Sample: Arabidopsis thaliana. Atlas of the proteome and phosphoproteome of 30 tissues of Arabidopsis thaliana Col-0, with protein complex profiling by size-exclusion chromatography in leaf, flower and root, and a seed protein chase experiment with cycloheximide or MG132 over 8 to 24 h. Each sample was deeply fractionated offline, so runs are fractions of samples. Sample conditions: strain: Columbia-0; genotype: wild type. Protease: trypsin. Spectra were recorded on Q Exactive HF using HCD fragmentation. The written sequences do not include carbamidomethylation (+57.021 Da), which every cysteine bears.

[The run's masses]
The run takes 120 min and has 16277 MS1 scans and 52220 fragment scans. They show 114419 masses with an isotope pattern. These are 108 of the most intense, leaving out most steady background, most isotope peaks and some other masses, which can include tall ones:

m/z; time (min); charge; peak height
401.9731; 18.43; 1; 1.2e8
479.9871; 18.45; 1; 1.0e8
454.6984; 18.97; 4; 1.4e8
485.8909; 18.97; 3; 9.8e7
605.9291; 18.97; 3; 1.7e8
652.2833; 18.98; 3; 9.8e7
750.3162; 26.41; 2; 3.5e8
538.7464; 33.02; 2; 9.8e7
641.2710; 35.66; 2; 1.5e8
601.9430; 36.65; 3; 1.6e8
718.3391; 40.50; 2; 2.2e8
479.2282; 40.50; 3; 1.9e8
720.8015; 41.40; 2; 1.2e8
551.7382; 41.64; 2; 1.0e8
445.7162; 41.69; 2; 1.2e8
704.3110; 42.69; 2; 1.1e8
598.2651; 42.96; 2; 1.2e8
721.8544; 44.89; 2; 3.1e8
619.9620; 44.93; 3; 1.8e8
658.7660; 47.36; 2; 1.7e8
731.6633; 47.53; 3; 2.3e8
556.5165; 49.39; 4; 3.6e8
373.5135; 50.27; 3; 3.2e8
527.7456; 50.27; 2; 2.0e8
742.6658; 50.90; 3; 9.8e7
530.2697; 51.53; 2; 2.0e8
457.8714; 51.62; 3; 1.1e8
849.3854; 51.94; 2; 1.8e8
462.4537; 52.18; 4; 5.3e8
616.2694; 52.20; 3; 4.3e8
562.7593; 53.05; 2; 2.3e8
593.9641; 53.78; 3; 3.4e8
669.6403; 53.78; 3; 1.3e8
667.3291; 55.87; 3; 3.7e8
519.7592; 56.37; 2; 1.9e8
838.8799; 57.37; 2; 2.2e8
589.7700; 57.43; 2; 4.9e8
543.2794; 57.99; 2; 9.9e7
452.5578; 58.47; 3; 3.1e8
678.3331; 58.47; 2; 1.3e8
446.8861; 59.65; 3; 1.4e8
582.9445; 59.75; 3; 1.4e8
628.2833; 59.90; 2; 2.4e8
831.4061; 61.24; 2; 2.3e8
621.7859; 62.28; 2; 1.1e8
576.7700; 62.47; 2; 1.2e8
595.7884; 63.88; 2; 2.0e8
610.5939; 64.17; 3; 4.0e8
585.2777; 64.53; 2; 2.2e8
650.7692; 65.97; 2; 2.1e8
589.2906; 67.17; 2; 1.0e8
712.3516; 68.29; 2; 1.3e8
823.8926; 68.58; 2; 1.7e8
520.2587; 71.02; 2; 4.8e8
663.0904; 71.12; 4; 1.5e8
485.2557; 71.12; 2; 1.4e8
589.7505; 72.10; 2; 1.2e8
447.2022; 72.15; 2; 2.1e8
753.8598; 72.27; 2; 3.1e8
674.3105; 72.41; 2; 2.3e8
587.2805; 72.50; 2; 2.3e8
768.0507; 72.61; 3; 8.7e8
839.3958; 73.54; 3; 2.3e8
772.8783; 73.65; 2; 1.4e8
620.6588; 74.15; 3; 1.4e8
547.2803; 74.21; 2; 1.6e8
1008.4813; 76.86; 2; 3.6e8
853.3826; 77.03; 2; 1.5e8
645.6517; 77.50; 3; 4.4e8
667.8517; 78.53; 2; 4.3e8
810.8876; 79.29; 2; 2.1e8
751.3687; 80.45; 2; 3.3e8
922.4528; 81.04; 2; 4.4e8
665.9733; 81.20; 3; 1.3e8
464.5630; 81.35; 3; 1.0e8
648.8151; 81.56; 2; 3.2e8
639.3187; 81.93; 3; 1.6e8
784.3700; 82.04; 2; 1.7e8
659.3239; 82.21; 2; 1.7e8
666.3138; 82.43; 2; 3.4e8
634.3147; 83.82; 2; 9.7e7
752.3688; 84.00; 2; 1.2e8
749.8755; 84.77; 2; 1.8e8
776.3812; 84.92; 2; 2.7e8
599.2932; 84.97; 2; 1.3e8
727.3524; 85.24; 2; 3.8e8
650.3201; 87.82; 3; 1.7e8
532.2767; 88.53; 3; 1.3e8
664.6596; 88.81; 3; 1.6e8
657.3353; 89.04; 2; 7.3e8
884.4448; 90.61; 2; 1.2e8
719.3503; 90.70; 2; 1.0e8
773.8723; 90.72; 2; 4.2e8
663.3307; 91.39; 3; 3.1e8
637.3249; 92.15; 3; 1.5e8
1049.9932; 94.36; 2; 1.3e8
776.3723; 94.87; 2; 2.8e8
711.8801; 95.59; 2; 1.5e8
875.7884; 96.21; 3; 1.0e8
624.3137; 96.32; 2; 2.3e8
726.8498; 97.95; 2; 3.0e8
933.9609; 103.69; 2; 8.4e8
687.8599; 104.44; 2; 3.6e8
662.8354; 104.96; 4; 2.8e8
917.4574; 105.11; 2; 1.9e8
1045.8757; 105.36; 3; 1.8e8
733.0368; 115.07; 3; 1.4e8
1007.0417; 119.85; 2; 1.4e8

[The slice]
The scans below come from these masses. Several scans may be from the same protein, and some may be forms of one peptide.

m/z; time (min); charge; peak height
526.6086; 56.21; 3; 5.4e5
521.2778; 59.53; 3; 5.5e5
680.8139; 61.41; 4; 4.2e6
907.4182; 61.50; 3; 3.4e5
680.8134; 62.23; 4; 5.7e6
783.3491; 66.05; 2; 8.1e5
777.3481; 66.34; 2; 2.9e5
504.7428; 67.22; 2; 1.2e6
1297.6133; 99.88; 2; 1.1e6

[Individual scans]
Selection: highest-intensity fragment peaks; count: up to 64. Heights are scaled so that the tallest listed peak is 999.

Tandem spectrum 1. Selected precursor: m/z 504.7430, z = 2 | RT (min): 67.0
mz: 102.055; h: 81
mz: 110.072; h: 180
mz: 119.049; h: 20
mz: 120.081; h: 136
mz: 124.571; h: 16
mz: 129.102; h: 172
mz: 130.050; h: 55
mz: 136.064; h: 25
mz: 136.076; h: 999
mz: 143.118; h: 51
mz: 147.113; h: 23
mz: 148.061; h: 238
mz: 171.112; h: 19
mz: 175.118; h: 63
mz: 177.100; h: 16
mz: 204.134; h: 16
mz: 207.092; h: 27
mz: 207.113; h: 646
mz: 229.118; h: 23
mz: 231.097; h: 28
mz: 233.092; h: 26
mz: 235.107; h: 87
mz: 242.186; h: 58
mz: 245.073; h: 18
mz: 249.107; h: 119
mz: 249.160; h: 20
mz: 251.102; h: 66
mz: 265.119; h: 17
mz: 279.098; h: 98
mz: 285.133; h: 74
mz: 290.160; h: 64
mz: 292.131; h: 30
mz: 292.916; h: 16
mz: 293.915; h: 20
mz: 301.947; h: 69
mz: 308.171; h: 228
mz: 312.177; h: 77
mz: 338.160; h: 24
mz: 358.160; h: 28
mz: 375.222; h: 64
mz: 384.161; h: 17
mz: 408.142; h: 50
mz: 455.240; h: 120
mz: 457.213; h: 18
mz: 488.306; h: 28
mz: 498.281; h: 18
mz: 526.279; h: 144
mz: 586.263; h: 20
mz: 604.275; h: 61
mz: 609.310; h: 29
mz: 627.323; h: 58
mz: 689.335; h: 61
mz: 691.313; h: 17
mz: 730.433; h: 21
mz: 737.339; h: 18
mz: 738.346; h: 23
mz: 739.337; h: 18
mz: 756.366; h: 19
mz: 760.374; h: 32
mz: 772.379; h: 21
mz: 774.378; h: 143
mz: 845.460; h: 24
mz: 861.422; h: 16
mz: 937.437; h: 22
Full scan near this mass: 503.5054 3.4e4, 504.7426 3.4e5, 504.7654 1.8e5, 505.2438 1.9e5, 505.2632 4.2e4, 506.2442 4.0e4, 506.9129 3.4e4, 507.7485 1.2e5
Labelled peaks: 148.061 -> y1, 249.107 -> y2, 604.275 -> y5, 774.378 -> y7, 937.437 -> y8, 235.107 -> b2, 292.131 -> b3, 689.335 -> b6, 760.374 -> b7, 861.422 -> b8, 130.050 -> y1-H2O, 231.097 -> y2-H2O, 586.263 -> y5-H2O, 756.366 -> y7-H2O, 207.113 -> a2, 143.118 -> int GI-CO, 171.112 -> int GI, 285.133 -> int HF, 308.171 -> int GIH, 455.240 -> int GIHF, 102.055 -> Imm-E, 110.072 -> Imm-H, 120.081 -> Imm-F, 136.076 -> Imm-Y
Top candidate: AYGIHFATE (99%)
From: Methylenetetrahydrofolate reductase (NADH) 1 (MTHFR1, Q9SE60)

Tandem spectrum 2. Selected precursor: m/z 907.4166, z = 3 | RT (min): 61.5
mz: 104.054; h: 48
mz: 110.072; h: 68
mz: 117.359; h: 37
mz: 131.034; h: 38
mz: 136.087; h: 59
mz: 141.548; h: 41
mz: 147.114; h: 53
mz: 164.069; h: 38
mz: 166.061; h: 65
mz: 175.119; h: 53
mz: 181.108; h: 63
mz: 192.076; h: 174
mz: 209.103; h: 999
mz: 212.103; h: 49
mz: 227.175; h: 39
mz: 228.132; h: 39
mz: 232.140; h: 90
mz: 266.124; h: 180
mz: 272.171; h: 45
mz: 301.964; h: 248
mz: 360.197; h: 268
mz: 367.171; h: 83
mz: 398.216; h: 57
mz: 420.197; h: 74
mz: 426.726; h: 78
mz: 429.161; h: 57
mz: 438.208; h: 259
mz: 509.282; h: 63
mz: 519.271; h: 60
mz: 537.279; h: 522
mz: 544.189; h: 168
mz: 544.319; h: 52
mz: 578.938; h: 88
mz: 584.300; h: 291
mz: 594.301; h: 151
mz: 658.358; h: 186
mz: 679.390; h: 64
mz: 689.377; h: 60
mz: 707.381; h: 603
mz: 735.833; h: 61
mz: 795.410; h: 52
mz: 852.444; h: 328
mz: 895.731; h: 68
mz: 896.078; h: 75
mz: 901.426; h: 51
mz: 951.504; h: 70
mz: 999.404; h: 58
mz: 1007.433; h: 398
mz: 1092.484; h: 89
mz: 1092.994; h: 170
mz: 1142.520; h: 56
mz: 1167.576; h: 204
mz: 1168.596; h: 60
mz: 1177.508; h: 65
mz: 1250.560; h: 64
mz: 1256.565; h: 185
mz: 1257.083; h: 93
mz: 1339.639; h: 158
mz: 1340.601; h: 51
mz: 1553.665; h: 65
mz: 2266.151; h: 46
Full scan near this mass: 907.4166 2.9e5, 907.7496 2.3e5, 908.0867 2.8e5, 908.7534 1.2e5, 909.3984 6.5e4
Labelled peaks: 175.119 -> y1, 232.140 -> y2, 360.197 -> y4, 544.319 -> y6, 658.358 -> y7, 795.410 -> y8, 398.216 -> y8²⁺, 852.444 -> y9, 426.726 -> y9²⁺, 951.504 -> y10, 1167.576 -> y12, 584.300 -> y12²⁺, 1339.639 -> y14, 735.833 -> y15²⁺, 1007.433 -> y20²⁺, 1092.484 -> y22²⁺, 1256.565 -> y26²⁺, 209.103 -> b2, 266.124 -> b3, 367.171 -> b4, 438.208 -> b5, 537.279 -> b6, 594.301 -> b7, 707.381 -> b8, 1250.560 -> b13, 1553.665 -> b16, 420.197 -> b5-H2O, 519.271 -> b6-H2O, 689.377 -> b8-H2O, 181.108 -> a2, 509.282 -> a6, 679.390 -> a8, 901.426 -> precursor-H2O³⁺, 228.132 -> int AVG, 429.161 -> int PSED, 544.189 -> int PSEDD, 104.054 -> Imm-M, 110.072 -> Imm-H, 1092.994 -> y22²⁺ iso1
Top candidate: AHGTAVGLPSEDDMGN[+0.9840]SEVGHNALGAGR (99%)
From: Probable 2,3-bisphosphoglycerate-independent phosphoglycerate mutase 2 (PGM2, Q9M9K1) (or a close relative)

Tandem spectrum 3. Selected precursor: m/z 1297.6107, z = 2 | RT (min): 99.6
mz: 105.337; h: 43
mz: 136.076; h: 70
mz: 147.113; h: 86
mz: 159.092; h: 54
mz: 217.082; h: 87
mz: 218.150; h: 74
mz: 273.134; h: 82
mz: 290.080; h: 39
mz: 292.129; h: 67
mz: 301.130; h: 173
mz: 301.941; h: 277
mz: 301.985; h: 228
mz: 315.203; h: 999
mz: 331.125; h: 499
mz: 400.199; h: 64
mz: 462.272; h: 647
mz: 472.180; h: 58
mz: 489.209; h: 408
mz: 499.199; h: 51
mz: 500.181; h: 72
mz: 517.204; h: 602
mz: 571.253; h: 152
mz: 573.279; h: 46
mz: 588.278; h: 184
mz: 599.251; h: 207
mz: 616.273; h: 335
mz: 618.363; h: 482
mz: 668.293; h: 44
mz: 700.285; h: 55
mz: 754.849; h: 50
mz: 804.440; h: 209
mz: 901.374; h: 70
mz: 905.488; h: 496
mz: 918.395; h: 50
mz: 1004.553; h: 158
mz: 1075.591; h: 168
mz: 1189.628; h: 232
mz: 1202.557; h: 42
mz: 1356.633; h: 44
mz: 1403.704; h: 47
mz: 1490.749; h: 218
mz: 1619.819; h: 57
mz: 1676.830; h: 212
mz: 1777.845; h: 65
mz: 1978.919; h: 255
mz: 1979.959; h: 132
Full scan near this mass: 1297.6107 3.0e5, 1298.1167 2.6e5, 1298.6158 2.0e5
Labelled peaks: 147.113 -> y1, 218.150 -> y2, 315.203 -> y3, 462.272 -> y4, 618.363 -> y6, 804.440 -> y7, 905.488 -> y8, 1004.553 -> y9, 1075.591 -> y10, 1189.628 -> y11, 1490.749 -> y14, 1619.819 -> y15, 1676.830 -> y16, 217.082 -> b2, 331.125 -> b3, 517.204 -> b4, 616.273 -> b5, 918.395 -> b8, 499.199 -> b4-H2O, 500.181 -> b4-NH3, 599.251 -> b5-NH3, 901.374 -> b8-NH3, 489.209 -> a4, 588.278 -> a5, 273.134 -> int NW-CO, 301.130 -> int NW, 400.199 -> int NWV, 159.092 -> Imm-W
Top candidate: SENWVSNTGESDVNAVTWGVFPAK (99%)
From: Methylenetetrahydrofolate reductase (NADH) 1 (MTHFR1, Q9SE60)

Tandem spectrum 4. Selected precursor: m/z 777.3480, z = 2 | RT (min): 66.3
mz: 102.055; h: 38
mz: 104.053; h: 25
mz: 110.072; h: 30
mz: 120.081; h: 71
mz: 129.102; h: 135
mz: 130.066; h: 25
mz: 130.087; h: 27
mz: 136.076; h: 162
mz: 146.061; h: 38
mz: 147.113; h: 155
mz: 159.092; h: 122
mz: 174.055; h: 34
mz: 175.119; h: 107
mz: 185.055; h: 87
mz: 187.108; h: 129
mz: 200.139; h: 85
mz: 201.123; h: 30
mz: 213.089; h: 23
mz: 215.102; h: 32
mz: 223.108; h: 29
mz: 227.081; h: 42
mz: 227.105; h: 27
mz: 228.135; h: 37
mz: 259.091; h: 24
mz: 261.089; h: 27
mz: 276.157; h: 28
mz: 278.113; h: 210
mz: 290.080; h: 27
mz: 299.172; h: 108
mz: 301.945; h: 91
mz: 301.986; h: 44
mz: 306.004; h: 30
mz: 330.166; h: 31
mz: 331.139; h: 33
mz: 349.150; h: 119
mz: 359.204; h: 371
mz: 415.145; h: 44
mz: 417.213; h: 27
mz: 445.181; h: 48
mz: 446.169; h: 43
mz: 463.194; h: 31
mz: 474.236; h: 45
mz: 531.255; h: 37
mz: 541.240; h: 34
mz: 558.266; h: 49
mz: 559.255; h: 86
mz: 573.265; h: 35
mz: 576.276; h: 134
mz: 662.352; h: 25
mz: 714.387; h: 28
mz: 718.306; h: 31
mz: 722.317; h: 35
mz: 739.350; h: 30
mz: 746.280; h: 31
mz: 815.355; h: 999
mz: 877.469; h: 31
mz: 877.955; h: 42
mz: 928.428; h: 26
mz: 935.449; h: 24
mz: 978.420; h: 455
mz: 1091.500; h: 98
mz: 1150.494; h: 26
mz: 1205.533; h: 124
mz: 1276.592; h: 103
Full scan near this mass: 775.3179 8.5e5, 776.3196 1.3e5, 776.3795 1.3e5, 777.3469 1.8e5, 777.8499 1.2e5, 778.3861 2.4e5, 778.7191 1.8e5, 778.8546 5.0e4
Labelled peaks: 175.119 -> y1, 359.204 -> y3, 474.236 -> y4, 718.306 -> y6, 815.355 -> y7, 978.420 -> y8, 1091.500 -> y9, 1205.533 -> y10, 1276.592 -> y11, 278.113 -> b2, 349.150 -> b3, 463.194 -> b4, 576.276 -> b5, 739.350 -> b6, 331.139 -> b3-H2O, 445.181 -> b4-H2O, 446.169 -> b4-NH3, 558.266 -> b5-H2O, 559.255 -> b5-NH3, 722.317 -> b6-NH3, 200.139 -> int NL-CO, 213.089 -> int DP, 228.135 -> int NL, 299.172 -> int ANL, 415.145 -> int DDPS, 102.055 -> Imm-E, 136.076 -> Imm-Y, 159.092 -> Imm-W
Top candidate: SW[+3.9949]ANLYPEDDPSR (90%)
From: Methylenetetrahydrofolate reductase (NADH) 1 (MTHFR1, Q9SE60)

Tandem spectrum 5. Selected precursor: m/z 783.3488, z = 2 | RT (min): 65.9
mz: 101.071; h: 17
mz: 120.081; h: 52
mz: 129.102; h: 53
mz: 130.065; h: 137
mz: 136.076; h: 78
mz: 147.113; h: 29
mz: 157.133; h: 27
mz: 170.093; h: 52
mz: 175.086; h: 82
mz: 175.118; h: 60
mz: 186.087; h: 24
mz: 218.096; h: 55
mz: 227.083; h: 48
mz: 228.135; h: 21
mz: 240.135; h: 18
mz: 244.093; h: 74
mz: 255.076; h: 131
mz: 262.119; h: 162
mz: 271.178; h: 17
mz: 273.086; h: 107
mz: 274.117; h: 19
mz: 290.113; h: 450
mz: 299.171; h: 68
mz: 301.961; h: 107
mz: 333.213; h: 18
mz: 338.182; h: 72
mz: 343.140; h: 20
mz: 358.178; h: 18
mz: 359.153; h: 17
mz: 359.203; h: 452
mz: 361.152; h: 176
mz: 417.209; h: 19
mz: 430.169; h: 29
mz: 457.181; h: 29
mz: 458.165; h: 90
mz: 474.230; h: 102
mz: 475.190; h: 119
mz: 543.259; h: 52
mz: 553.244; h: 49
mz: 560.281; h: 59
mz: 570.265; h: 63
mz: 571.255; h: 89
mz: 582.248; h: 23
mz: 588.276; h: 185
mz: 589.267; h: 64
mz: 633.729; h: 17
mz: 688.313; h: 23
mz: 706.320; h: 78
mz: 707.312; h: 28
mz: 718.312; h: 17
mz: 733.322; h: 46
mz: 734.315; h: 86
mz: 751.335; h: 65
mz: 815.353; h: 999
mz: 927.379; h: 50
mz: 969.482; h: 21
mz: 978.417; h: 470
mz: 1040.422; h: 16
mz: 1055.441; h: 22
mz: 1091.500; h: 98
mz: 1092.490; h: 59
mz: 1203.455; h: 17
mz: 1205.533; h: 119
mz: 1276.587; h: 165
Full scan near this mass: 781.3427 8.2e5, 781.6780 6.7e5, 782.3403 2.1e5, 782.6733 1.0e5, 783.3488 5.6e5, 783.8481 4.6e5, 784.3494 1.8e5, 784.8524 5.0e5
Relative to scan 4, the neutral mass is about 12.00 Da heavier. Shared peaks include that scan's y3, y4, y6, y7, y8, y9, y10 and y11. Shifted by that mass: scan 4's b2 to 290.113, b3 to 361.152, b4 to 475.190, b5 to 588.276, b6 to 751.335.
Labelled peaks: 175.118 -> y1, 359.203 -> y3, 474.230 -> y4, 589.267 -> y5, 718.312 -> y6, 815.353 -> y7, 978.417 -> y8, 1091.500 -> y9, 1205.533 -> y10, 1276.587 -> y11, 290.113 -> b2, 361.152 -> b3, 475.190 -> b4, 588.276 -> b5, 751.335 -> b6, 343.140 -> b3-H2O, 457.181 -> b4-H2O, 458.165 -> b4-NH3, 570.265 -> b5-H2O, 571.255 -> b5-NH3, 733.322 -> b6-H2O, 734.315 -> b6-NH3, 262.119 -> a2, 560.281 -> a5, 186.087 -> int AN, 228.135 -> int NL, 274.117 -> int W[+15.9949]A, 299.171 -> int ANL, 136.076 -> Imm-Y
Top candidate: SW[+15.9949]ANLYPEDDPSR (75%)
From: Methylenetetrahydrofolate reductase (NADH) 1 (MTHFR1, Q9SE60), if the peptide is right

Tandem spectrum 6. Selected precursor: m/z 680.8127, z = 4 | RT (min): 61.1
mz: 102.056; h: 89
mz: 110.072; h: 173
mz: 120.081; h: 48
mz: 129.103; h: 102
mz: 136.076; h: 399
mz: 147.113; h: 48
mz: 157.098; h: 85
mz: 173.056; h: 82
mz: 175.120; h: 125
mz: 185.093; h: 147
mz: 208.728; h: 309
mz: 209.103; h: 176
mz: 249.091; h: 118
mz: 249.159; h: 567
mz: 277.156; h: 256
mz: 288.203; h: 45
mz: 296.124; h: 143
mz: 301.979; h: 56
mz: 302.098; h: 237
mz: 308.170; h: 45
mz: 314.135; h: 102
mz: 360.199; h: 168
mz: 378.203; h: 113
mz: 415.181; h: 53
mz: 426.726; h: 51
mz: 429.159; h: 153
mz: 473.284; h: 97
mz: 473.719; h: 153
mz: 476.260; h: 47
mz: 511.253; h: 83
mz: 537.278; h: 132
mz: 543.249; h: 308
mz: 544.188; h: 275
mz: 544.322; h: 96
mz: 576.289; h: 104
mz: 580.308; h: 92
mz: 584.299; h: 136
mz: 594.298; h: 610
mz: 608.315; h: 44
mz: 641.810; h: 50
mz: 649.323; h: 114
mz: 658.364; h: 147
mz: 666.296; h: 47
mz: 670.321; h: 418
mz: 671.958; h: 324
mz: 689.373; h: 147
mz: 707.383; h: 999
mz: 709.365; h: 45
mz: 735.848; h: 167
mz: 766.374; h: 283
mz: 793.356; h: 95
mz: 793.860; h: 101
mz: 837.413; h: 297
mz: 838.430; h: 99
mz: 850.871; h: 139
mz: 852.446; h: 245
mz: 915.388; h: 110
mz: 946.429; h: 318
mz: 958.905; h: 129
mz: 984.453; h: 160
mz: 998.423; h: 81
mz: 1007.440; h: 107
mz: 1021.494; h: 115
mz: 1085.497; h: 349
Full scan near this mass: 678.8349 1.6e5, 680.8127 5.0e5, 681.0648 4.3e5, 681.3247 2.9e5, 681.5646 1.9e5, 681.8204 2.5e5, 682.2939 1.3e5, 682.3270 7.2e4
Same neutral mass as scan 2, at another charge and at about the same time. Shared peaks include that scan's y4, y6, y7, y9, y9²⁺, y12²⁺, y15²⁺ and y20²⁺.
Labelled peaks: 175.120 -> y1, 360.199 -> y4, 473.284 -> y5, 544.322 -> y6, 658.364 -> y7, 852.446 -> y9, 426.726 -> y9²⁺, 476.260 -> y10²⁺, 584.299 -> y12²⁺, 641.810 -> y13²⁺, 670.321 -> y14²⁺, 735.848 -> y15²⁺, 793.356 -> y16²⁺, 850.871 -> y17²⁺, 915.388 -> y18²⁺, 958.905 -> y19²⁺, 1007.440 -> y20²⁺, 671.958 -> y20³⁺, 209.103 -> b2, 537.278 -> b6, 594.298 -> b7, 707.383 -> b8, 998.423 -> y20-H2O²⁺, 576.289 -> b7-H2O, 689.373 -> b8-H2O, 129.103 -> int VG-CO, 157.098 -> int VG, 173.056 -> int GN[+0.9840], 185.093 -> int PS, 296.124 -> int PSE-H2O, 314.135 -> int PSE, 429.159 -> int PSED, 544.188 -> int PSEDD, 102.056 -> Imm-E, 110.072 -> Imm-H, 793.860 -> y16²⁺ iso1
Top candidate: AHGTAVGLPSEDDMGN[+0.9840]SEVGHNALGAGR (98%)
From: Probable 2,3-bisphosphoglycerate-independent phosphoglycerate mutase 2 (PGM2, Q9M9K1) (or a close relative)

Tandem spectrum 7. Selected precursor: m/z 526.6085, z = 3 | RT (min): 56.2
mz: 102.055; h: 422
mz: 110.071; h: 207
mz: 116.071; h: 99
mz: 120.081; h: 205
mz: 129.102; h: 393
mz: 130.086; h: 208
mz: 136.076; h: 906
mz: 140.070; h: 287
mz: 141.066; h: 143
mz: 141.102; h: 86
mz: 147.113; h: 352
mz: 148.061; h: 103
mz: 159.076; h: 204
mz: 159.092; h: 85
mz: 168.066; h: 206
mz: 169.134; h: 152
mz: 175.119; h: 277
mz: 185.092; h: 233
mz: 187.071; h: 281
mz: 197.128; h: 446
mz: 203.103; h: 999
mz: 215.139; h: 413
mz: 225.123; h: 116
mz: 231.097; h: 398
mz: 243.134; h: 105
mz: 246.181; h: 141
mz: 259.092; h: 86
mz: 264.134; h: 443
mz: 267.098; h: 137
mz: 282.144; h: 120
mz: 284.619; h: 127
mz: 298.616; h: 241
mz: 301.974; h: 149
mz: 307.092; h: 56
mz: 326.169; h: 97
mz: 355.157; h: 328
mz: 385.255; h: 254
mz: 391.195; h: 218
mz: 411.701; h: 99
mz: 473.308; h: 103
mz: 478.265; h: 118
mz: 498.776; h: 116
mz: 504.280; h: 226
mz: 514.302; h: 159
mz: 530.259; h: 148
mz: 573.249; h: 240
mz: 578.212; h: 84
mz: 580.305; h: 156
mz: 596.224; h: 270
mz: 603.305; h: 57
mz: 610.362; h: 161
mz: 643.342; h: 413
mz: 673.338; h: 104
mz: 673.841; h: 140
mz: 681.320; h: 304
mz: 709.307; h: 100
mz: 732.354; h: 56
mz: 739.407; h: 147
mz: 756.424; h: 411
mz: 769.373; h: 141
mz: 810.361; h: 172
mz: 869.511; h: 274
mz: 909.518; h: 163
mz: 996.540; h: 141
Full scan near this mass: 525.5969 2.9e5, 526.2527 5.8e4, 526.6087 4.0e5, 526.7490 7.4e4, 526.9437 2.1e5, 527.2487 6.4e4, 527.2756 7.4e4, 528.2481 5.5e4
Labelled peaks: 175.119 -> y1, 385.255 -> y3, 514.302 -> y4, 643.342 -> y5, 756.424 -> y6, 869.511 -> y7, 596.224 -> b5, 298.616 -> b5²⁺, 709.307 -> b6, 355.157 -> b6²⁺, 411.701 -> b7²⁺, 739.407 -> y6-NH3, 578.212 -> b5-H2O, 102.055 -> Imm-E, 110.071 -> Imm-H
Top candidate: M[+15.9949]HSSHLLLEEPIR (99%)
From: Pyruvate kinase (At2g36580, Q9SJQ0)

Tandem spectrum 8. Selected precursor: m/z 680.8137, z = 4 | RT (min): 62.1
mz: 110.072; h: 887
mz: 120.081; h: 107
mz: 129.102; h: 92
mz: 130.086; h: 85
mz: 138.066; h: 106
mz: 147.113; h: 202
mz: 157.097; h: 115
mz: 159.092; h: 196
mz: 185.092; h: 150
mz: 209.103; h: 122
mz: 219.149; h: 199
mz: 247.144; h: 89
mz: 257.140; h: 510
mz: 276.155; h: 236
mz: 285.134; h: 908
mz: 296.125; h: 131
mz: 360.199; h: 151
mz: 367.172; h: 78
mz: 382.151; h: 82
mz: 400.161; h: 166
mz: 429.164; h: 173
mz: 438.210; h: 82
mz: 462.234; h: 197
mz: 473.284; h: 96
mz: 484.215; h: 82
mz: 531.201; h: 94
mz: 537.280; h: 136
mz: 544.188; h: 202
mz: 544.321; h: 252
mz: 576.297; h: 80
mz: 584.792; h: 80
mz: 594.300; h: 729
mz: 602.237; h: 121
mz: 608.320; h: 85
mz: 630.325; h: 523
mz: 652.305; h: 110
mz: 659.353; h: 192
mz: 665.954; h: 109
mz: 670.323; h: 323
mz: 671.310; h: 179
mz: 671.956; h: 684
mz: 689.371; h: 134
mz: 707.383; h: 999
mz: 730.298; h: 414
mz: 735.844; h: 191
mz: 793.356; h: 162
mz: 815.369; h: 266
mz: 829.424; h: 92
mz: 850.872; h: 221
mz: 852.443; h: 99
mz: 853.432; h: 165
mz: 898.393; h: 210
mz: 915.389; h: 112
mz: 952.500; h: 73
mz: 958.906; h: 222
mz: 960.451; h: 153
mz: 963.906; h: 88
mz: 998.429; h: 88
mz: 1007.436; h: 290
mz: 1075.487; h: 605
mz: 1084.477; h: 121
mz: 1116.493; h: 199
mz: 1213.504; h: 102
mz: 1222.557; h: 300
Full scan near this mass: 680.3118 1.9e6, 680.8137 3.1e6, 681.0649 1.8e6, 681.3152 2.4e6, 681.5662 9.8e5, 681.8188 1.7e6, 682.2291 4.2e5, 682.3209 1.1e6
The same neutral mass as scan 2, in a different charge state. A modification may sit on another residue here, which would move the fragments between the two sites. The peaks in common include that scan's b5, b6, b7, b8, y4, y6, y15²⁺ and y20²⁺.
Labelled peaks: 360.199 -> y4, 473.284 -> y5, 544.321 -> y6, 659.353 -> y7, 853.432 -> y9, 952.500 -> y10, 584.792 -> y12²⁺, 670.323 -> y14²⁺, 735.844 -> y15²⁺, 793.356 -> y16²⁺, 850.872 -> y17²⁺, 915.389 -> y18²⁺, 958.906 -> y19²⁺, 1007.436 -> y20²⁺, 671.956 -> y20³⁺, 209.103 -> b2, 367.172 -> b4, 438.210 -> b5, 537.280 -> b6, 594.300 -> b7, 707.383 -> b8, 998.429 -> y20-H2O²⁺, 576.297 -> b7-H2O, 689.371 -> b8-H2O, 129.102 -> int VG-CO, 157.097 -> int VG, 185.092 -> int PS, 429.164 -> int PSED, 544.188 -> int PSEDD, 110.072 -> Imm-H
Top candidate: AHGTAVGLPSEDDMGNSEVGHN[+0.9840]ALGAGR (99%)
From: Probable 2,3-bisphosphoglycerate-independent phosphoglycerate mutase 2 (PGM2, Q9M9K1) (or a close relative)

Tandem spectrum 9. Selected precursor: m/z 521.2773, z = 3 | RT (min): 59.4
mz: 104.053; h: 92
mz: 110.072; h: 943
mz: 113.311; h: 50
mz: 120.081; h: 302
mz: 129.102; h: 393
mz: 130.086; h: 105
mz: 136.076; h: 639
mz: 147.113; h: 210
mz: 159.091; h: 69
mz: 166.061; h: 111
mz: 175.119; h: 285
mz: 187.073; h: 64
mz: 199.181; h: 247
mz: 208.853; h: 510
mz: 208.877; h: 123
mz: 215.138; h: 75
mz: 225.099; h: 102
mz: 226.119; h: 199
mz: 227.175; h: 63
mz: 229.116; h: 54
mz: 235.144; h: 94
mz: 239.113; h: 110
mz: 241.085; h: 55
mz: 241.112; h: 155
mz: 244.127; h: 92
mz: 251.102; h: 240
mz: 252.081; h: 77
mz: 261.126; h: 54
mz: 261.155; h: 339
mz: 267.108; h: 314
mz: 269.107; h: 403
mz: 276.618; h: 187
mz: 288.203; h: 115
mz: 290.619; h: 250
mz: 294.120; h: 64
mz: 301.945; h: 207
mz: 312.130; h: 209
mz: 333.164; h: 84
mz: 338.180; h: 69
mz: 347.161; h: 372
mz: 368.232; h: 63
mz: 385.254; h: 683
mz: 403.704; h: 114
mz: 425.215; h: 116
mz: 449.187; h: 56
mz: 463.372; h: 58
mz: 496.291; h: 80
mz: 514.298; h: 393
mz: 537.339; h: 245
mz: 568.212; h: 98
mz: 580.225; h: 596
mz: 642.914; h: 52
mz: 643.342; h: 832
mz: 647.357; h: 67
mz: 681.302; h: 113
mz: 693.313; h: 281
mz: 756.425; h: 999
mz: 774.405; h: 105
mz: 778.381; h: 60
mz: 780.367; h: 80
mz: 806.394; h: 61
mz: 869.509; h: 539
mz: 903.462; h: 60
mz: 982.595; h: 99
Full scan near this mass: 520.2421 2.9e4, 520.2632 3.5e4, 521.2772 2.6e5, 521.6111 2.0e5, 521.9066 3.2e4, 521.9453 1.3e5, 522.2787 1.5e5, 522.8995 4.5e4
Compared with scan 7, the neutral mass is about 15.99 Da lighter. Recurring here: scan 7's y1, y3, y4, y5, y6 and y7. Moved by the same mass, divided by the ion's charge: that scan's b5 to 580.225, b5²⁺ to 290.619, b6 to 693.313, b6²⁺ to 347.161, b7²⁺ to 403.704.
Labelled peaks: 175.119 -> y1, 288.203 -> y2, 385.254 -> y3, 514.298 -> y4, 643.342 -> y5, 756.425 -> y6, 869.509 -> y7, 982.595 -> y8, 647.357 -> y11²⁺, 269.107 -> b2, 580.225 -> b5, 290.619 -> b5²⁺, 693.313 -> b6, 347.161 -> b6²⁺, 806.394 -> b7, 403.704 -> b7²⁺, 368.232 -> y3-NH3, 496.291 -> y4-H2O, 241.112 -> a2, 199.181 -> int LL-CO, 225.099 -> int HS, 227.175 -> int LL, 294.120 -> int HSS-H2O, 312.130 -> int HSS, 338.180 -> int SHL, 425.215 -> int SSHL, 449.187 -> int HSSH, 104.053 -> Imm-M, 110.072 -> Imm-H
Top candidate: MHSSHLLLEEPIR (99%)
From: Pyruvate kinase (At2g36580, Q9SJQ0)

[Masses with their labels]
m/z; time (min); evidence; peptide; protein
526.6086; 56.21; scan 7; M[+15.9949]HSSHLLLEEPIR; Pyruvate kinase (Q9SJQ0)
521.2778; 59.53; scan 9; MHSSHLLLEEPIR; Pyruvate kinase (Q9SJQ0)
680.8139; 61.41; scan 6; AHGTAVGLPSEDDMGN[+0.9840]SEVGHNALGAGR; PGM2 (or a close relative)
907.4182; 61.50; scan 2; AHGTAVGLPSEDDMGN[+0.9840]SEVGHNALGAGR; PGM2 (or a close relative)
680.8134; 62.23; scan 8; AHGTAVGLPSEDDMGNSEVGHN[+0.9840]ALGAGR; PGM2 (or a close relative)
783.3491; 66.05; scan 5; SW[+15.9949]ANLYPEDDPSR (uncertain); MTHFR1, if the peptide is right
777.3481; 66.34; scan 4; SW[+3.9949]ANLYPEDDPSR; MTHFR1
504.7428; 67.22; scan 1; AYGIHFATE; MTHFR1
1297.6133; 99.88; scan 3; SENWVSNTGESDVNAVTWGVFPAK; MTHFR1

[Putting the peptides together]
- Scans 1, 3 and 4: 3 peptides of Methylenetetrahydrofolate reductase (NADH) 1 (MTHFR1, Q9SE60). These scans cover residues 261-269, 500-523 and 550-562 of its 592 residues. Scan 5 may belong here too.